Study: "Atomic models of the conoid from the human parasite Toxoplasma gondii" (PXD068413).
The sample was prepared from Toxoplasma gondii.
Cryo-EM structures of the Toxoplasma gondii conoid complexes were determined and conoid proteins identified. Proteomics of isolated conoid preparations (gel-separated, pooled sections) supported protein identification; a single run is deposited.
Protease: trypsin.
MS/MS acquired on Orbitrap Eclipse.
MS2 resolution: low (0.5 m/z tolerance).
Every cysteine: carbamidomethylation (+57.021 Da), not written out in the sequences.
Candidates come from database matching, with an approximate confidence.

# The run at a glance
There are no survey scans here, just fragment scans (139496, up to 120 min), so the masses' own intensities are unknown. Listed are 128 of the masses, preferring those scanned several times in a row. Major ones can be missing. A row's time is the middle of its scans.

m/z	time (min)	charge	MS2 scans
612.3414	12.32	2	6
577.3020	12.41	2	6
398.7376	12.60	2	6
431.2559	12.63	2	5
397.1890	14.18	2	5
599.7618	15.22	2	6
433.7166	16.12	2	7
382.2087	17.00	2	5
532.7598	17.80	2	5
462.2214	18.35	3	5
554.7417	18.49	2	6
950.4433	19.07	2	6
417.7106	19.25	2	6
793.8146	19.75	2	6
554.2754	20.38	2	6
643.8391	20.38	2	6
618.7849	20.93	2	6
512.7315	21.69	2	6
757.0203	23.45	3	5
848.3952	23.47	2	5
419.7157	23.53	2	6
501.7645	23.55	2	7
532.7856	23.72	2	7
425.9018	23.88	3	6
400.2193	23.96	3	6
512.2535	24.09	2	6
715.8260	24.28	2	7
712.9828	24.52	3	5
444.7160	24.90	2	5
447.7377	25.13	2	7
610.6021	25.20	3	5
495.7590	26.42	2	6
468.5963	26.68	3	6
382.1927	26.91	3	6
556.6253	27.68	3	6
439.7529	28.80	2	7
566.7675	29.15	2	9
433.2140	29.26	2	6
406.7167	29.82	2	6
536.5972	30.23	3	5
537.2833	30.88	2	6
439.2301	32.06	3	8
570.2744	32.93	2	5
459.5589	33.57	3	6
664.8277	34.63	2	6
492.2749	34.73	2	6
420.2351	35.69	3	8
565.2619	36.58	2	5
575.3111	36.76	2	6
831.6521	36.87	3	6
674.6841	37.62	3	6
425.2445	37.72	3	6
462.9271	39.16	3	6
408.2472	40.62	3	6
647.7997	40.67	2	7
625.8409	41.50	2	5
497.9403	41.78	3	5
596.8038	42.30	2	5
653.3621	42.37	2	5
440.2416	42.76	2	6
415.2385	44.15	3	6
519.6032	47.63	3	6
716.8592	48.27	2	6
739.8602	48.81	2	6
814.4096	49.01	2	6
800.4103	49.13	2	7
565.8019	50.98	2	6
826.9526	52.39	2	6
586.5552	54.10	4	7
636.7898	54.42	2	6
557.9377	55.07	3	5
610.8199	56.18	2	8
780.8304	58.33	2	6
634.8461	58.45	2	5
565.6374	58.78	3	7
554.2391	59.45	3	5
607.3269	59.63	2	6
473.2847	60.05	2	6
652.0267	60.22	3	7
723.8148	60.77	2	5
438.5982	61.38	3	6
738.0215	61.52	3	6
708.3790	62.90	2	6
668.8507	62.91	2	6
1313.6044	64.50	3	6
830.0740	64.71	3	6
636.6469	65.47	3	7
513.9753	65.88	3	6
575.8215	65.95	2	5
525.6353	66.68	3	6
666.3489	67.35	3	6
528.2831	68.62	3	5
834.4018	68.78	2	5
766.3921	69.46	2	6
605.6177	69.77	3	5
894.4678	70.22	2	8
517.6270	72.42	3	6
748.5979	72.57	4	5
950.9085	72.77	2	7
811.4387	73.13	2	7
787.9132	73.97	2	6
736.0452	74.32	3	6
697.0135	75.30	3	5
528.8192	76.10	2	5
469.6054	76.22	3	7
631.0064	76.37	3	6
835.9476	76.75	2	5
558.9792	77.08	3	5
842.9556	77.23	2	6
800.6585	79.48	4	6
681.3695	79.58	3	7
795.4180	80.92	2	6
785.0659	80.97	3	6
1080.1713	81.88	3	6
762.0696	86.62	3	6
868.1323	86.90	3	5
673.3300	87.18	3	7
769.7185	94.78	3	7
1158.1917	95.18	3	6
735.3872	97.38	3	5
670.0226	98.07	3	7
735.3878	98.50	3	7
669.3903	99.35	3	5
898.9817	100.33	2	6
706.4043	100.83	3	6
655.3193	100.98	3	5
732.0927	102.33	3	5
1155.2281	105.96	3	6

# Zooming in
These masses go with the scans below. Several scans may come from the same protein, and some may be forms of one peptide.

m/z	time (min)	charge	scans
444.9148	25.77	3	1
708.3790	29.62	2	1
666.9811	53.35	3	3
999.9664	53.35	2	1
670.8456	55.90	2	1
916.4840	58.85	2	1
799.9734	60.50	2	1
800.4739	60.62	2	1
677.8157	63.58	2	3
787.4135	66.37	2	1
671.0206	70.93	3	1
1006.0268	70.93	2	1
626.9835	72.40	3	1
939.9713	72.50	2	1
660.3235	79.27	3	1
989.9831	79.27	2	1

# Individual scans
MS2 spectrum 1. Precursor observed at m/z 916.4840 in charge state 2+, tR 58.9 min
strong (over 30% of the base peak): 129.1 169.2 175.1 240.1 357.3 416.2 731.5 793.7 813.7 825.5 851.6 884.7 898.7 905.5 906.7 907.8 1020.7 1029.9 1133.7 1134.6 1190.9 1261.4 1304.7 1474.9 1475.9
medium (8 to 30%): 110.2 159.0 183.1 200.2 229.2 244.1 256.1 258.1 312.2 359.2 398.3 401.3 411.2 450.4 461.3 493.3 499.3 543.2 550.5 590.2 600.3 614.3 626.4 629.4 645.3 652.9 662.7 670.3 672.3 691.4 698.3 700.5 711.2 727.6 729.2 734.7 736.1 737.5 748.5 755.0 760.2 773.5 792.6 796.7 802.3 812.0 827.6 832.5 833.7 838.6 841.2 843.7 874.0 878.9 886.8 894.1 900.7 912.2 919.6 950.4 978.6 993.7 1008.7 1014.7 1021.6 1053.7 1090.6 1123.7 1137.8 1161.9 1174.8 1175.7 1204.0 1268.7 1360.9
Best hit: EKVNNILDLTTEASQR picked at isotope +1
Estimated confidence: secure, 99%
Protein: Uncharacterized protein (TGME49_232560, S8GK29)
Matched peaks: y1 at 175.1 | b2-H2O at 240.1 | b3 at 357.3 | y4 at 461.3 | y5 at 590.2 | y6 at 691.4 | y7 at 792.6 | y15++ at 851.6 | y8 at 905.5 | y8 13C at 906.7 | y9 at 1020.7 | y9 13C at 1021.6 | b10-NH3 at 1123.7 | y10 at 1133.7 | y10 13C at 1134.6 | y12 at 1360.9 | y13 at 1474.9

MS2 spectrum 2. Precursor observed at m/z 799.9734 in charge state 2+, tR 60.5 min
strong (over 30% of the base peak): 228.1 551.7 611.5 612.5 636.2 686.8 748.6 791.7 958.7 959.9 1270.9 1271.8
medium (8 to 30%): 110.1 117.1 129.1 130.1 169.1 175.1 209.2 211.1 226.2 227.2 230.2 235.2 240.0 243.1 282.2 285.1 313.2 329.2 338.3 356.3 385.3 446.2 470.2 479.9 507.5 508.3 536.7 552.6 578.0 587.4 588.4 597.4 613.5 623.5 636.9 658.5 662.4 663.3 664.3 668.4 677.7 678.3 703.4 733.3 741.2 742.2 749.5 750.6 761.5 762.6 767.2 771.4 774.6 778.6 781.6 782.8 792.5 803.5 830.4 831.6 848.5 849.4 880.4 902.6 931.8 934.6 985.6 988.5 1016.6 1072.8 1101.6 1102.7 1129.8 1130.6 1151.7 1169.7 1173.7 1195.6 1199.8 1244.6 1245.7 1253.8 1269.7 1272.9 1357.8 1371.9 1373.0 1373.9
Best hit: VQTPTNPLHPLLIR
Estimated confidence: secure, 99%
Protein: Uncharacterized protein (TGME49_232560, S8GK29)
Matched peaks: immonium H at 110.1 | y1 at 175.1 | b2-NH3 at 211.1 | b2 at 228.1 | b3 at 329.2 | y8++ at 479.9 | y10++ at 587.4 | y5 at 611.5 | b6-H2O at 623.5 | y11++ at 636.2 | y12++ at 686.8 | y6 at 748.6 | y8 at 958.7 | y8 13C at 959.9 | b9 at 988.5 | y9 at 1072.8 | y10 at 1173.7 | y11-NH3 at 1253.8 | y11 at 1270.9 | y11 13C at 1271.8 | y12 at 1371.9

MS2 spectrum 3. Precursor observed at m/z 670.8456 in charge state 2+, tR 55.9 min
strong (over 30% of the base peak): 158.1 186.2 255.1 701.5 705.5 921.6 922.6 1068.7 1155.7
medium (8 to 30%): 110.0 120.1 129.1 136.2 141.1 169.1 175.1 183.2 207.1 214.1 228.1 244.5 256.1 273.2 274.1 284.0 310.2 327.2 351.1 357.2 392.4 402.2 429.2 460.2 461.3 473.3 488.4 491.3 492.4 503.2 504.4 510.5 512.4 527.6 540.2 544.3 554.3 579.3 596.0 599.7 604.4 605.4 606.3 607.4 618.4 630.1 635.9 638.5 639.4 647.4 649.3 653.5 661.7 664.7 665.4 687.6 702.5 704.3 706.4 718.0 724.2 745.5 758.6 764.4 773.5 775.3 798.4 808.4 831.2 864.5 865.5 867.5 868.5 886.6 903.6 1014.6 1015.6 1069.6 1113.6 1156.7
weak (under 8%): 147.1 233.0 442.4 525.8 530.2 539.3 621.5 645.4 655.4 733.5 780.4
Best hit: NASFGYPLVSGTK
Estimated confidence: secure, 99%
Protein: Uncharacterized protein (TGME49_232560, S8GK29)
Matched peaks: immonium F at 120.1 | y1-H2O at 129.1 | immonium Y at 136.2 | y1 at 147.1 | a2 at 158.1 | b2-NH3 at 169.1 | b2 at 186.2 | b3-H2O at 255.1 | b3 at 273.2 | y4 or a4 at 392.4 | b4-H2O at 402.2 | b5-NH3 at 460.2 | y5-H2O at 473.3 | y5 at 491.3 | y10-H2O++ at 525.8 | y6 at 604.4 | y7 at 701.5 | y7 13C at 702.5 | y8 at 864.5 | y8 13C at 865.5 | y9-H2O at 903.6 | y9 at 921.6 | y9 13C at 922.6 | y10 at 1068.7 | y10 13C at 1069.6 | y11 at 1155.7 | y11 13C at 1156.7

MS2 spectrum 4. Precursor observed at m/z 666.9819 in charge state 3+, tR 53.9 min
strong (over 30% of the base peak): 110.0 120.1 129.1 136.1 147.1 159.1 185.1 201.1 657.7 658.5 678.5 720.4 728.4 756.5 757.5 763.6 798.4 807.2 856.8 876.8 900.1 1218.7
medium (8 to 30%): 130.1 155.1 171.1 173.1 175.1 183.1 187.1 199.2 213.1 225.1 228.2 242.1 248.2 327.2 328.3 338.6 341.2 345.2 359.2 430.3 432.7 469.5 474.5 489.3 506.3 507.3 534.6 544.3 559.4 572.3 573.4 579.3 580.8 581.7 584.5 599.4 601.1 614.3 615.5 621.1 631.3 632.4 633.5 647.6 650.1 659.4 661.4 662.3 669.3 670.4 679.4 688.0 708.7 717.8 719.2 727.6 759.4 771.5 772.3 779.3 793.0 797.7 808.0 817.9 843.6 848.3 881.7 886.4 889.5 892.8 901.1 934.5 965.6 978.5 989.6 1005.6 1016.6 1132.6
Best hit: EASVSAVHSDFISYEETK
Estimated confidence: secure, 99%
Protein: Uncharacterized protein (TGME49_232560, S8GK29)
Matched peaks: immonium H at 110.0 | immonium F at 120.1 | y1-H2O at 129.1 | immonium Y at 136.1 | y1 at 147.1 | a2 at 173.1 | b2-H2O at 183.1 | b2 at 201.1 | y2 at 248.2 | y3-H2O or a4 at 359.2 | y4-NH3 at 489.3 | y4 at 506.3 | prec-H2O+++ at 661.4 | y5 at 669.3 | y11++ at 678.5 | y6 at 756.5 | y13++ at 763.6 | y14++ at 807.2 | y15++ at 856.8 | b16++ at 876.8 | y16++ at 900.1 | y8 at 1016.6 | y10 at 1218.7

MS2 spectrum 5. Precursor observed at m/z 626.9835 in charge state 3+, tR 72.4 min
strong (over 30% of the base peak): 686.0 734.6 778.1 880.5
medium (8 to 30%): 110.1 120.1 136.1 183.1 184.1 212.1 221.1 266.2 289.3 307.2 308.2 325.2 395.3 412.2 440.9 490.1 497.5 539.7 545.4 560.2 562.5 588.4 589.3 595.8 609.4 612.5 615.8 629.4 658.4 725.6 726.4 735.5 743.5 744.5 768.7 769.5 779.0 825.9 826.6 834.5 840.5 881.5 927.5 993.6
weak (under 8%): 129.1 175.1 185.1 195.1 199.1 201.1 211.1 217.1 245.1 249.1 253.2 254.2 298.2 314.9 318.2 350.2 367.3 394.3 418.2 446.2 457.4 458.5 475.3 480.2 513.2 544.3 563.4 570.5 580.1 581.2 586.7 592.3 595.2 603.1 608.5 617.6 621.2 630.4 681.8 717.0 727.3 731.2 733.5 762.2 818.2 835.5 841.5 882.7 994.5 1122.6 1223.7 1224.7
Best hit: NPLSPFTELHDPIENR
Estimated confidence: secure, 99%
Protein: Uncharacterized protein (TGME49_232560, S8GK29)
Matched peaks: immonium H at 110.1 | immonium F at 120.1 | y1 at 175.1 | b2 at 212.1 | y4++ at 266.2 | y2 at 289.3 | b3-H2O at 307.2 | b3-NH3 at 308.2 | b3 at 325.2 | b4-H2O at 394.3 | b4-NH3 at 395.3 | b4 at 412.2 | y3 at 418.2 | y7++ at 440.9 | y12+++ at 490.1 | y8++ at 497.5 | y15+++ at 589.3 | y10++ at 612.5 | y11++ at 686.0 | y12++ at 734.6 | y6 at 743.5 | y6 13C at 744.5 | y13++ at 778.1 | y14++ at 834.5 | y7 at 880.5 | y7 13C at 881.5 | y8 at 993.6 | y8 13C at 994.5 | y9 at 1122.6 | y10 at 1223.7 | y10 13C at 1224.7

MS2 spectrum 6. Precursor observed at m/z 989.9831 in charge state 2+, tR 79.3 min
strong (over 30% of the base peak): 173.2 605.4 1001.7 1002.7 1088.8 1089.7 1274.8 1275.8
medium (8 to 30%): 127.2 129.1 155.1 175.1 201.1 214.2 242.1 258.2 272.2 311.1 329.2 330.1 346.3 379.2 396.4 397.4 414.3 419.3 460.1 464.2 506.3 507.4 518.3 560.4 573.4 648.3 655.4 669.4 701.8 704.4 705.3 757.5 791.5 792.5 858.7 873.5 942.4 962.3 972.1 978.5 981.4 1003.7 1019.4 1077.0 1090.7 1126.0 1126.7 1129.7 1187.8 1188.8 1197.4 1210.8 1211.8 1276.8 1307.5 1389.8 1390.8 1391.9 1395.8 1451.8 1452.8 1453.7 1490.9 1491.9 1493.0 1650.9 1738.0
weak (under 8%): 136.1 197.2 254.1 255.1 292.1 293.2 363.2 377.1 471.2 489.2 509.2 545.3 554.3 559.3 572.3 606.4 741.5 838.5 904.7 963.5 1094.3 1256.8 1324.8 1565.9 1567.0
Best hit: GPSSCTDSVSPLSVVSFPR
Estimated confidence: secure, 99%
Protein: Uncharacterized protein (TGME49_232560, S8GK29)
Matched peaks: a2 at 127.2 | b2 at 155.1 | y1 at 175.1 | a3 at 214.2 | b3 at 242.1 | y2-H2O at 254.1 | y2 at 272.2 | b4 at 329.2 | y3 at 419.3 | b5-H2O at 471.2 | b5 at 489.2 | y4 at 506.3 | y4 13C at 507.4 | b6-H2O at 572.3 | y5 at 605.4 | y5 13C at 606.4 | y6 at 704.4 | b7 at 705.3 | y7 at 791.5 | b9-H2O at 873.5 | y8 at 904.7 | b10 at 978.5 | prec-H2O++ at 981.4 | y9 at 1001.7 | y9 13C at 1002.7 | y10 at 1088.8 | y10 13C at 1089.7 | y11 at 1187.8 | y11 13C at 1188.8 | y12-H2O at 1256.8 | y12 at 1274.8 | b13 at 1275.8 | b13 13C at 1276.8 | y13 at 1389.8 | y13 13C at 1390.8 | y14 at 1490.9 | y14 13C at 1491.9 | y15 at 1650.9 | y16 at 1738.0

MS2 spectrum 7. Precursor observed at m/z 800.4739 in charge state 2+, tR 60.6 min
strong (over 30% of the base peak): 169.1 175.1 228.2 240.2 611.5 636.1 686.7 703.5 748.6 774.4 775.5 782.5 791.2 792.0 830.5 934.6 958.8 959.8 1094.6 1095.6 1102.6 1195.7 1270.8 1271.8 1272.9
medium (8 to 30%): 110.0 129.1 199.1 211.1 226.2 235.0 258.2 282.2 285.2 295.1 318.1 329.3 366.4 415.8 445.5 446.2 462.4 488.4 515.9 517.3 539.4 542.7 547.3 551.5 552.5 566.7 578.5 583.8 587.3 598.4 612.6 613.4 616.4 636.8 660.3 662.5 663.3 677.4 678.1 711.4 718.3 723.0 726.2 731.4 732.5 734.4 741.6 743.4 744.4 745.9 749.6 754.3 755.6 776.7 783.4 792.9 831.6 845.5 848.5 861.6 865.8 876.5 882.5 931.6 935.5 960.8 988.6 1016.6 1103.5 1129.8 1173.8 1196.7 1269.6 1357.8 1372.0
Best hit: VQTPTNPLHPLLIR picked at isotope +1
Estimated confidence: secure, 99%
Protein: Uncharacterized protein (TGME49_232560, S8GK29)
Matched peaks: immonium H at 110.0 | y1 at 175.1 | b2-NH3 at 211.1 | b2 at 228.2 | b3 at 329.3 | y5 at 611.5 | y5 13C at 612.6 | y11++ at 636.1 | y12++ at 686.7 | y6 at 748.6 | prec-H2O++ at 791.2 | y7 at 861.6 | y8 at 958.8 | y8 13C at 959.8 | b9 at 988.6 | y10 at 1173.8 | y11 at 1270.8 | y11 13C at 1271.8 | y12 at 1372.0

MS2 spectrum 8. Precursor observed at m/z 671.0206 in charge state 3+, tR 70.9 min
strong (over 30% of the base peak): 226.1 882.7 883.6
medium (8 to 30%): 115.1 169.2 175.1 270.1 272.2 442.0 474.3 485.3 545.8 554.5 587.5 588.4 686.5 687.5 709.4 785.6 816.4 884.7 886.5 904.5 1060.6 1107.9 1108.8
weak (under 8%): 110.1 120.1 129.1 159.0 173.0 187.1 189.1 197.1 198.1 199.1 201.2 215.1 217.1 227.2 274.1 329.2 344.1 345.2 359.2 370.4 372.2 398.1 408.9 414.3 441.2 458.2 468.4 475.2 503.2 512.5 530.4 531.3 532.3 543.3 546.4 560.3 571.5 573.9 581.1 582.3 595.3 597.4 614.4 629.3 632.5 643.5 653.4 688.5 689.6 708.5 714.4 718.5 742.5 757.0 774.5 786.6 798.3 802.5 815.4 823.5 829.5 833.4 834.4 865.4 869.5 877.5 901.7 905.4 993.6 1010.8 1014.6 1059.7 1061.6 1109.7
Best hit: DTAGSADASGAPQPVVLTVVR
Estimated confidence: secure, 99%
Protein: Uncharacterized protein (TGME49_232560, S8GK29)
Matched peaks: y1 at 175.1 | a2 at 189.1 | b2 at 217.1 | b3-H2O at 270.1 | y2 at 274.1 | b4 at 345.2 | y8++ at 442.0 | y4 at 474.3 | b6-H2O at 485.3 | b6 at 503.2 | y10++ at 554.5 | y5 at 587.5 | y5 13C at 588.4 | y6 at 686.5 | y7 at 785.6 | y7 13C at 786.6 | b10 at 833.4 | y8 at 882.7 | y8 13C at 883.6 | b11-H2O at 886.5 | b11 at 904.5 | b11 13C at 905.4 | y10 at 1107.9 | y10 13C at 1108.8

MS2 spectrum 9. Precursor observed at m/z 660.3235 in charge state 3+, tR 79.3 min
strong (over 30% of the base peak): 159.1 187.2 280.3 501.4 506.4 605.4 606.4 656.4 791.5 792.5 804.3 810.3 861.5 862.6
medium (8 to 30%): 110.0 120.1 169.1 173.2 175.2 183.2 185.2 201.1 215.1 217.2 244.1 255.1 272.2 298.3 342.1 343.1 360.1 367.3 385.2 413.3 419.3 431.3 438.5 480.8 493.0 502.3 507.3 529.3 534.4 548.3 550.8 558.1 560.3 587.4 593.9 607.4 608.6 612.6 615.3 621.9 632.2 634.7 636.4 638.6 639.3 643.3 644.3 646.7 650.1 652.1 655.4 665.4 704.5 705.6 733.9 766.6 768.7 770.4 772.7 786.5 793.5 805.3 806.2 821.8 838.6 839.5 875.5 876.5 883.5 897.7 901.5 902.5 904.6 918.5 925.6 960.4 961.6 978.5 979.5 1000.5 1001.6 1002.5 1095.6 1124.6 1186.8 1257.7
The same neutral mass as scan 6, at another charge and at about the same time. Recurring here: that scan's y2, y3, y4, y5, y6, y7, y8 and y9.
Best hit: GPSSCTDSVSPLSVVSFPR
Estimated confidence: secure, 99%
Protein: Uncharacterized protein (TGME49_232560, S8GK29)
Matched peaks: immonium F at 120.1 | y1 at 175.2 | y2 at 272.2 | y3 at 419.3 | y9++ at 501.4 | y4 at 506.4 | y4 13C at 507.3 | y5-H2O at 587.4 | y5 at 605.4 | y5 13C at 606.4 | y6 at 704.5 | y7 at 791.5 | y7 13C at 792.5 | y8 at 904.6 | b10-H2O at 960.4 | b10 at 978.5 | b10 13C at 979.5 | y9 at 1001.6 | y9 13C at 1002.5

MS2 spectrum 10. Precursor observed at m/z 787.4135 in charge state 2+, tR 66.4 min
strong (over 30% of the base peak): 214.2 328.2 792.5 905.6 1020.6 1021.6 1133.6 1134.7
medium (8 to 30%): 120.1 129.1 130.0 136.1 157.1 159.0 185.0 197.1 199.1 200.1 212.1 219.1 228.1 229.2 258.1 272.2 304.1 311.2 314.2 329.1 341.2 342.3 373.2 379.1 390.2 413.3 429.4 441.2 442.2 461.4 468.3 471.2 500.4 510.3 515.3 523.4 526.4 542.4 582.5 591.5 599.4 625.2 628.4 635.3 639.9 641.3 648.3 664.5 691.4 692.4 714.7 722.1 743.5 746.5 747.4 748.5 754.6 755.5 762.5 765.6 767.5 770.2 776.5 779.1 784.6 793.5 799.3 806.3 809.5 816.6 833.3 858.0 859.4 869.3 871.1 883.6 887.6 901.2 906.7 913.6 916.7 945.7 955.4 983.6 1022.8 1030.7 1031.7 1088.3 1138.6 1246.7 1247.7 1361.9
Best hit: VNNILDLTTEASQR
Estimated confidence: secure, 99%
Protein: Uncharacterized protein (TGME49_232560, S8GK29)
Matched peaks: y1-H2O at 157.1 | b2-NH3 at 197.1 | b2 at 214.2 | b3-NH3 at 311.2 | b3 at 328.2 | y3-NH3 at 373.2 | y3 at 390.2 | a4 at 413.3 | b4 at 441.2 | y4 at 461.4 | a5 at 526.4 | y6 at 691.4 | y6 13C at 692.4 | y7 at 792.5 | y7 13C at 793.5 | b8 at 883.6 | y8 at 905.6 | y8 13C at 906.7 | y9 at 1020.6 | y9 13C at 1021.6 | y10 at 1133.6 | y10 13C at 1134.7 | y11 at 1246.7 | y11 13C at 1247.7

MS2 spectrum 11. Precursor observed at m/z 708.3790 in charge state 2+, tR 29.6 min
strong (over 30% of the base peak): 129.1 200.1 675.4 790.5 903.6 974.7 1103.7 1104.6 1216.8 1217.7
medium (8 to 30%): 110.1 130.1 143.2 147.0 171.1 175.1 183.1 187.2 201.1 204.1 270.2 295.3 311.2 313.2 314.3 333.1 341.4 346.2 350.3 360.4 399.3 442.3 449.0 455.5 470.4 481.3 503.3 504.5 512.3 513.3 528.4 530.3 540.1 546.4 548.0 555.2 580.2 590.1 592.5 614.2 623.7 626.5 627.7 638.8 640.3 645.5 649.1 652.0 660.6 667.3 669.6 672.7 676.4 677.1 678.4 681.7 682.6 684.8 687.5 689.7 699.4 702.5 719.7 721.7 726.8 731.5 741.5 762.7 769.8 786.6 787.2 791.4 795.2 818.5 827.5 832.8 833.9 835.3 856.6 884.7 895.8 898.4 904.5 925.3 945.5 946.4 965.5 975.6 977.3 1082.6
Best hit: AKLEAIDGDAVSAR
Estimated confidence: secure, 99%
Protein: Uncharacterized protein (TGME49_232560, S8GK29)
Matched peaks: y1 at 175.1 | b2-NH3 at 183.1 | b2 at 200.1 | b3-H2O at 295.3 | b3 at 313.2 | y3 at 333.1 | b4 at 442.3 | y5 at 503.3 | y5 13C at 504.5 | b5 at 513.3 | b6 at 626.5 | y7 at 675.4 | prec-H2O++ at 699.4 | b7 at 741.5 | y8 at 790.5 | y8 13C at 791.4 | y9 at 903.6 | y9 13C at 904.5 | y10 at 974.7 | y10 13C at 975.6 | y11 at 1103.7 | y11 13C at 1104.6 | y12 at 1216.8 | y12 13C at 1217.7

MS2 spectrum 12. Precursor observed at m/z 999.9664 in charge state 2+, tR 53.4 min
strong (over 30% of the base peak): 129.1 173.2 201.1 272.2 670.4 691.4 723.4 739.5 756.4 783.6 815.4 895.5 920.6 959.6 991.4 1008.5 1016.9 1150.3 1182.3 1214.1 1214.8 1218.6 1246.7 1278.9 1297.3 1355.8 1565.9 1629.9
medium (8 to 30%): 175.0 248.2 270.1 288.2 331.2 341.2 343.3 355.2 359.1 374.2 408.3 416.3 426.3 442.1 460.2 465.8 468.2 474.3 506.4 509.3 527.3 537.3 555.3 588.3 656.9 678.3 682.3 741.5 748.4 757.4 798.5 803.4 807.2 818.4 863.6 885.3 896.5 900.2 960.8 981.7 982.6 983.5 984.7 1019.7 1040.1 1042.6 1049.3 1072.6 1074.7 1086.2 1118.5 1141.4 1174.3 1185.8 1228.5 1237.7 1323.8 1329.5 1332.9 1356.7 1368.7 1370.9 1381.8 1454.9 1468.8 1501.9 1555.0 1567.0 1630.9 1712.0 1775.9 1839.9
The same neutral mass as scan 4, at another charge. Recurring here: that scan's b2, y2, y4, y6, y10, y11++, y14++ and y16++.
Best hit: EASVSAVHSDFISYEETK
Estimated confidence: secure, 99%
Protein: Uncharacterized protein (TGME49_232560, S8GK29)
Matched peaks: y1-H2O at 129.1 | a2 at 173.2 | b2 at 201.1 | y2 at 248.2 | b3-H2O at 270.1 | b3 at 288.2 | b5 at 474.3 | y4 at 506.4 | b6-H2O at 527.3 | y11++ at 678.3 | y6 at 756.4 | y6 13C at 757.4 | y14++ at 807.2 | y16++ at 900.2 | b10 at 983.5 | prec-H2O++ at 991.4 | y10 at 1218.6 | y11 at 1355.8 | y11 13C at 1356.7 | y12 at 1454.9

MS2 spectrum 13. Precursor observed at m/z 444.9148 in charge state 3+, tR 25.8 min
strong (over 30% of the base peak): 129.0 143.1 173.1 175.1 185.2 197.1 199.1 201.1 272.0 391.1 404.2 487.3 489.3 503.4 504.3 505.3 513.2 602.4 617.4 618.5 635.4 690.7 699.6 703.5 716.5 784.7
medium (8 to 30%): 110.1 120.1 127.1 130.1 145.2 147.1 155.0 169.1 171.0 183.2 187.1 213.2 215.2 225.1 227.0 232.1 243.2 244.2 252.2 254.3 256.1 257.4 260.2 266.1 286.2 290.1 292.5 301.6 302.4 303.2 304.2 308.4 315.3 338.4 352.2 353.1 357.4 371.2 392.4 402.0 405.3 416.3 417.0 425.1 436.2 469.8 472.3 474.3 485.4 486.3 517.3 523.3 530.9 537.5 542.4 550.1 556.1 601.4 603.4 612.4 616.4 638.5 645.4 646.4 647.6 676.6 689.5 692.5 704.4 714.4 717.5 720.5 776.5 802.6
Best hit: QLECVTVVTKR
Estimated confidence: secure, 99%
Protein: Uncharacterized protein (TGME49_232560, S8GK29)
Matched peaks: y1 at 175.1 | b2-NH3 at 225.1 | y2-NH3 at 286.2 | y2 at 303.2 | y6++ at 352.2 | b3 at 371.2 | y7++ at 402.0 | y3 at 404.2 | y3 13C at 405.3 | y4 at 503.4 | b4-H2O at 513.2 | y5 at 602.4 | y5 13C at 603.4 | y6 at 703.5 | y6 13C at 704.4 | y7 at 802.6

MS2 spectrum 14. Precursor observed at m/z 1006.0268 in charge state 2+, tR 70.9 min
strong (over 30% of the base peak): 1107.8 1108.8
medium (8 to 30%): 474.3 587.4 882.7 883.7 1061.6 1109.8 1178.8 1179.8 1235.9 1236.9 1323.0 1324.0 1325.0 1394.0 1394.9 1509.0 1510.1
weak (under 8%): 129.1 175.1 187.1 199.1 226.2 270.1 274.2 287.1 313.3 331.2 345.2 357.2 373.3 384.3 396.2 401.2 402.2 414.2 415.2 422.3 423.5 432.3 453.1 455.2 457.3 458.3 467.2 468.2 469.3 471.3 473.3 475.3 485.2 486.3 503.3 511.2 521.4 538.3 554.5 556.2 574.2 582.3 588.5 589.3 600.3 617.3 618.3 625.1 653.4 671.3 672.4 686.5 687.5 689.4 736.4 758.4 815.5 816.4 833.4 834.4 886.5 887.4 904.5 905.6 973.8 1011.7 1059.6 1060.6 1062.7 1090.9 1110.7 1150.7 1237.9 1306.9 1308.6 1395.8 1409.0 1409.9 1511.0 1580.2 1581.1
The same neutral mass as scan 8, at another charge and at about the same time. Shared peaks include scan 8's b10, b11, y4, y5, y6, y8, y10 and y10++.
Best hit: DTAGSADASGAPQPVVLTVVR
Estimated confidence: secure, 99%
Protein: Uncharacterized protein (TGME49_232560, S8GK29)
Matched peaks: b3-H2O at 270.1 | b4 at 345.2 | y3 at 373.3 | b5-H2O at 414.2 | b5 at 432.3 | y4-NH3 at 457.3 | y4 at 474.3 | b6 at 503.3 | y10++ at 554.5 | y5 at 587.4 | y5 13C at 588.5 | b7-H2O at 600.3 | b7 at 618.3 | b8-H2O at 671.3 | y6 at 686.5 | b8 at 689.4 | b9-H2O at 758.4 | b10-H2O at 815.5 | b10 at 833.4 | y8 at 882.7 | b11-H2O at 886.5 | b11 at 904.5 | y10 at 1107.8 | y10 13C at 1108.8 | y11 at 1178.8 | y11 13C at 1179.8 | y12 at 1235.9 | y12 13C at 1236.9 | b15-NH3 at 1308.6 | y13 at 1323.0 | y14 at 1394.0 | y15 at 1509.0

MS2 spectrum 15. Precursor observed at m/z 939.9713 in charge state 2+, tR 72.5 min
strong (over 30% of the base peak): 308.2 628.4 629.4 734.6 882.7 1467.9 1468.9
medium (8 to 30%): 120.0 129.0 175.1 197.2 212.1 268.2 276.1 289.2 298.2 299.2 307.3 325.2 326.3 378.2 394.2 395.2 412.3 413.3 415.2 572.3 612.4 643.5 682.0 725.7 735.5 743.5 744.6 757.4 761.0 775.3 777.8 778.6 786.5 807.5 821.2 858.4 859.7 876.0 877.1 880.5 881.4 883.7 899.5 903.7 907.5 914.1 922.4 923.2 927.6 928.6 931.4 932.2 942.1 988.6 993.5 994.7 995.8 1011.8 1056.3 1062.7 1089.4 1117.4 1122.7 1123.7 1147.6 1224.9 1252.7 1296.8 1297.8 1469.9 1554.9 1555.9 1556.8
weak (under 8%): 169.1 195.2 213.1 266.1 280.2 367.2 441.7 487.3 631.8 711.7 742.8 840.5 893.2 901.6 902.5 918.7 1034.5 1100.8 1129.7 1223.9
Same neutral mass as scan 5, in a different charge state and at about the same time. Recurring here: that scan's y1, y2, y6, y7, y8, y9, y10++ and y12++.
Best hit: NPLSPFTELHDPIENR
Estimated confidence: secure, 99%
Protein: Uncharacterized protein (TGME49_232560, S8GK29)
Matched peaks: immonium F at 120.0 | y1 at 175.1 | b2-NH3 at 195.2 | b2 at 212.1 | y2 at 289.2 | b3-H2O at 307.3 | b3-NH3 at 308.2 | b3 at 325.2 | b4-H2O at 394.2 | b4-NH3 at 395.2 | b4 at 412.3 | b4 13C at 413.3 | y10++ at 612.4 | y5 at 628.4 | y5 13C at 629.4 | y12++ at 734.6 | y6 at 743.5 | b7 at 757.4 | y7 at 880.5 | y7 13C at 881.4 | y8 at 993.5 | y8 13C at 994.7 | y9 at 1122.7 | y12 at 1467.9 | y12 13C at 1468.9 | y13 at 1554.9 | y13 13C at 1555.9

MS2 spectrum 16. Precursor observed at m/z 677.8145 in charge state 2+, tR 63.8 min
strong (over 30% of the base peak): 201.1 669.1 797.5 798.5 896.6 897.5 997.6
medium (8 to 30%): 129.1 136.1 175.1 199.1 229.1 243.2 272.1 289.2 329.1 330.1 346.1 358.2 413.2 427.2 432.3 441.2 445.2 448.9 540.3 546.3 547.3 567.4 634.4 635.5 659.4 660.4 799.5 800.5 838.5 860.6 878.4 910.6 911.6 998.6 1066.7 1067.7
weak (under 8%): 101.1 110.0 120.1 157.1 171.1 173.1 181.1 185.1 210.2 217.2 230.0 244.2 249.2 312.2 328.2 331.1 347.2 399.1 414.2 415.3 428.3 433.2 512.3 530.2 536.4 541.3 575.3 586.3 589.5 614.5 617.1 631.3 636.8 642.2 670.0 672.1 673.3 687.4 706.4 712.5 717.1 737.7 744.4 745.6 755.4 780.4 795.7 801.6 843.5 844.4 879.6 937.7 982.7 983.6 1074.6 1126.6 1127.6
Best hit: QCGLPSGDAFFR
Estimated confidence: secure, 99%
Protein: Uncharacterized protein (TGME49_232560, S8GK29)
Matched peaks: a1 at 101.1 | immonium F at 120.1 | y1-H2O at 157.1 | y1 at 175.1 | b2-NH3 at 272.1 | b2 at 289.2 | b3-H2O at 328.2 | b3-NH3 at 329.1 | b3 at 346.1 | b4-H2O at 441.2 | y8++ at 448.9 | y4 at 540.3 | y4 13C at 541.3 | prec-H2O++ at 669.1 | y6 at 712.5 | b8-H2O at 797.5 | b8-H2O 13C at 798.5 | y8-H2O at 878.4 | y8 at 896.6 | y8 13C at 897.5 | y10 at 1066.7 | y10 13C at 1067.7

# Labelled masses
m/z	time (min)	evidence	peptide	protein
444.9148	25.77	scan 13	QLECVTVVTKR	Uncharacterized protein (S8GK29)
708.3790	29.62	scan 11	AKLEAIDGDAVSAR	Uncharacterized protein (S8GK29)
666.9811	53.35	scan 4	EASVSAVHSDFISYEETK	Uncharacterized protein (S8GK29)
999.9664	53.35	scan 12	EASVSAVHSDFISYEETK	Uncharacterized protein (S8GK29)
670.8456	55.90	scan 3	NASFGYPLVSGTK	Uncharacterized protein (S8GK29)
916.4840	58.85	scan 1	EKVNNILDLTTEASQR picked at isotope +1	Uncharacterized protein (S8GK29)
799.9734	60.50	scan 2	VQTPTNPLHPLLIR	Uncharacterized protein (S8GK29)
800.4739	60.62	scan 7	VQTPTNPLHPLLIR picked at isotope +1	Uncharacterized protein (S8GK29)
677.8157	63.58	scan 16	QCGLPSGDAFFR	Uncharacterized protein (S8GK29)
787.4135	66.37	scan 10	VNNILDLTTEASQR	Uncharacterized protein (S8GK29)
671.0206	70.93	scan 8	DTAGSADASGAPQPVVLTVVR	Uncharacterized protein (S8GK29)
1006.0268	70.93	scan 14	DTAGSADASGAPQPVVLTVVR	Uncharacterized protein (S8GK29)
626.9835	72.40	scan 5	NPLSPFTELHDPIENR	Uncharacterized protein (S8GK29)
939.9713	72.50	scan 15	NPLSPFTELHDPIENR	Uncharacterized protein (S8GK29)
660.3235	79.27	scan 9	GPSSCTDSVSPLSVVSFPR	Uncharacterized protein (S8GK29)
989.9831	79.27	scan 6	GPSSCTDSVSPLSVVSFPR	Uncharacterized protein (S8GK29)

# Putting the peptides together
- Scans 1, 2, 3, 4, 5, 6, 7, 8, 9, 10, 11, 12, 13, 14, 15 and 16: 11 peptides of Uncharacterized protein (TGME49_232560, S8GK29). These scans cover residues 53-83, 100-130, 169-195, 257-272, 351-385 and 391-404 of its 1822 residues.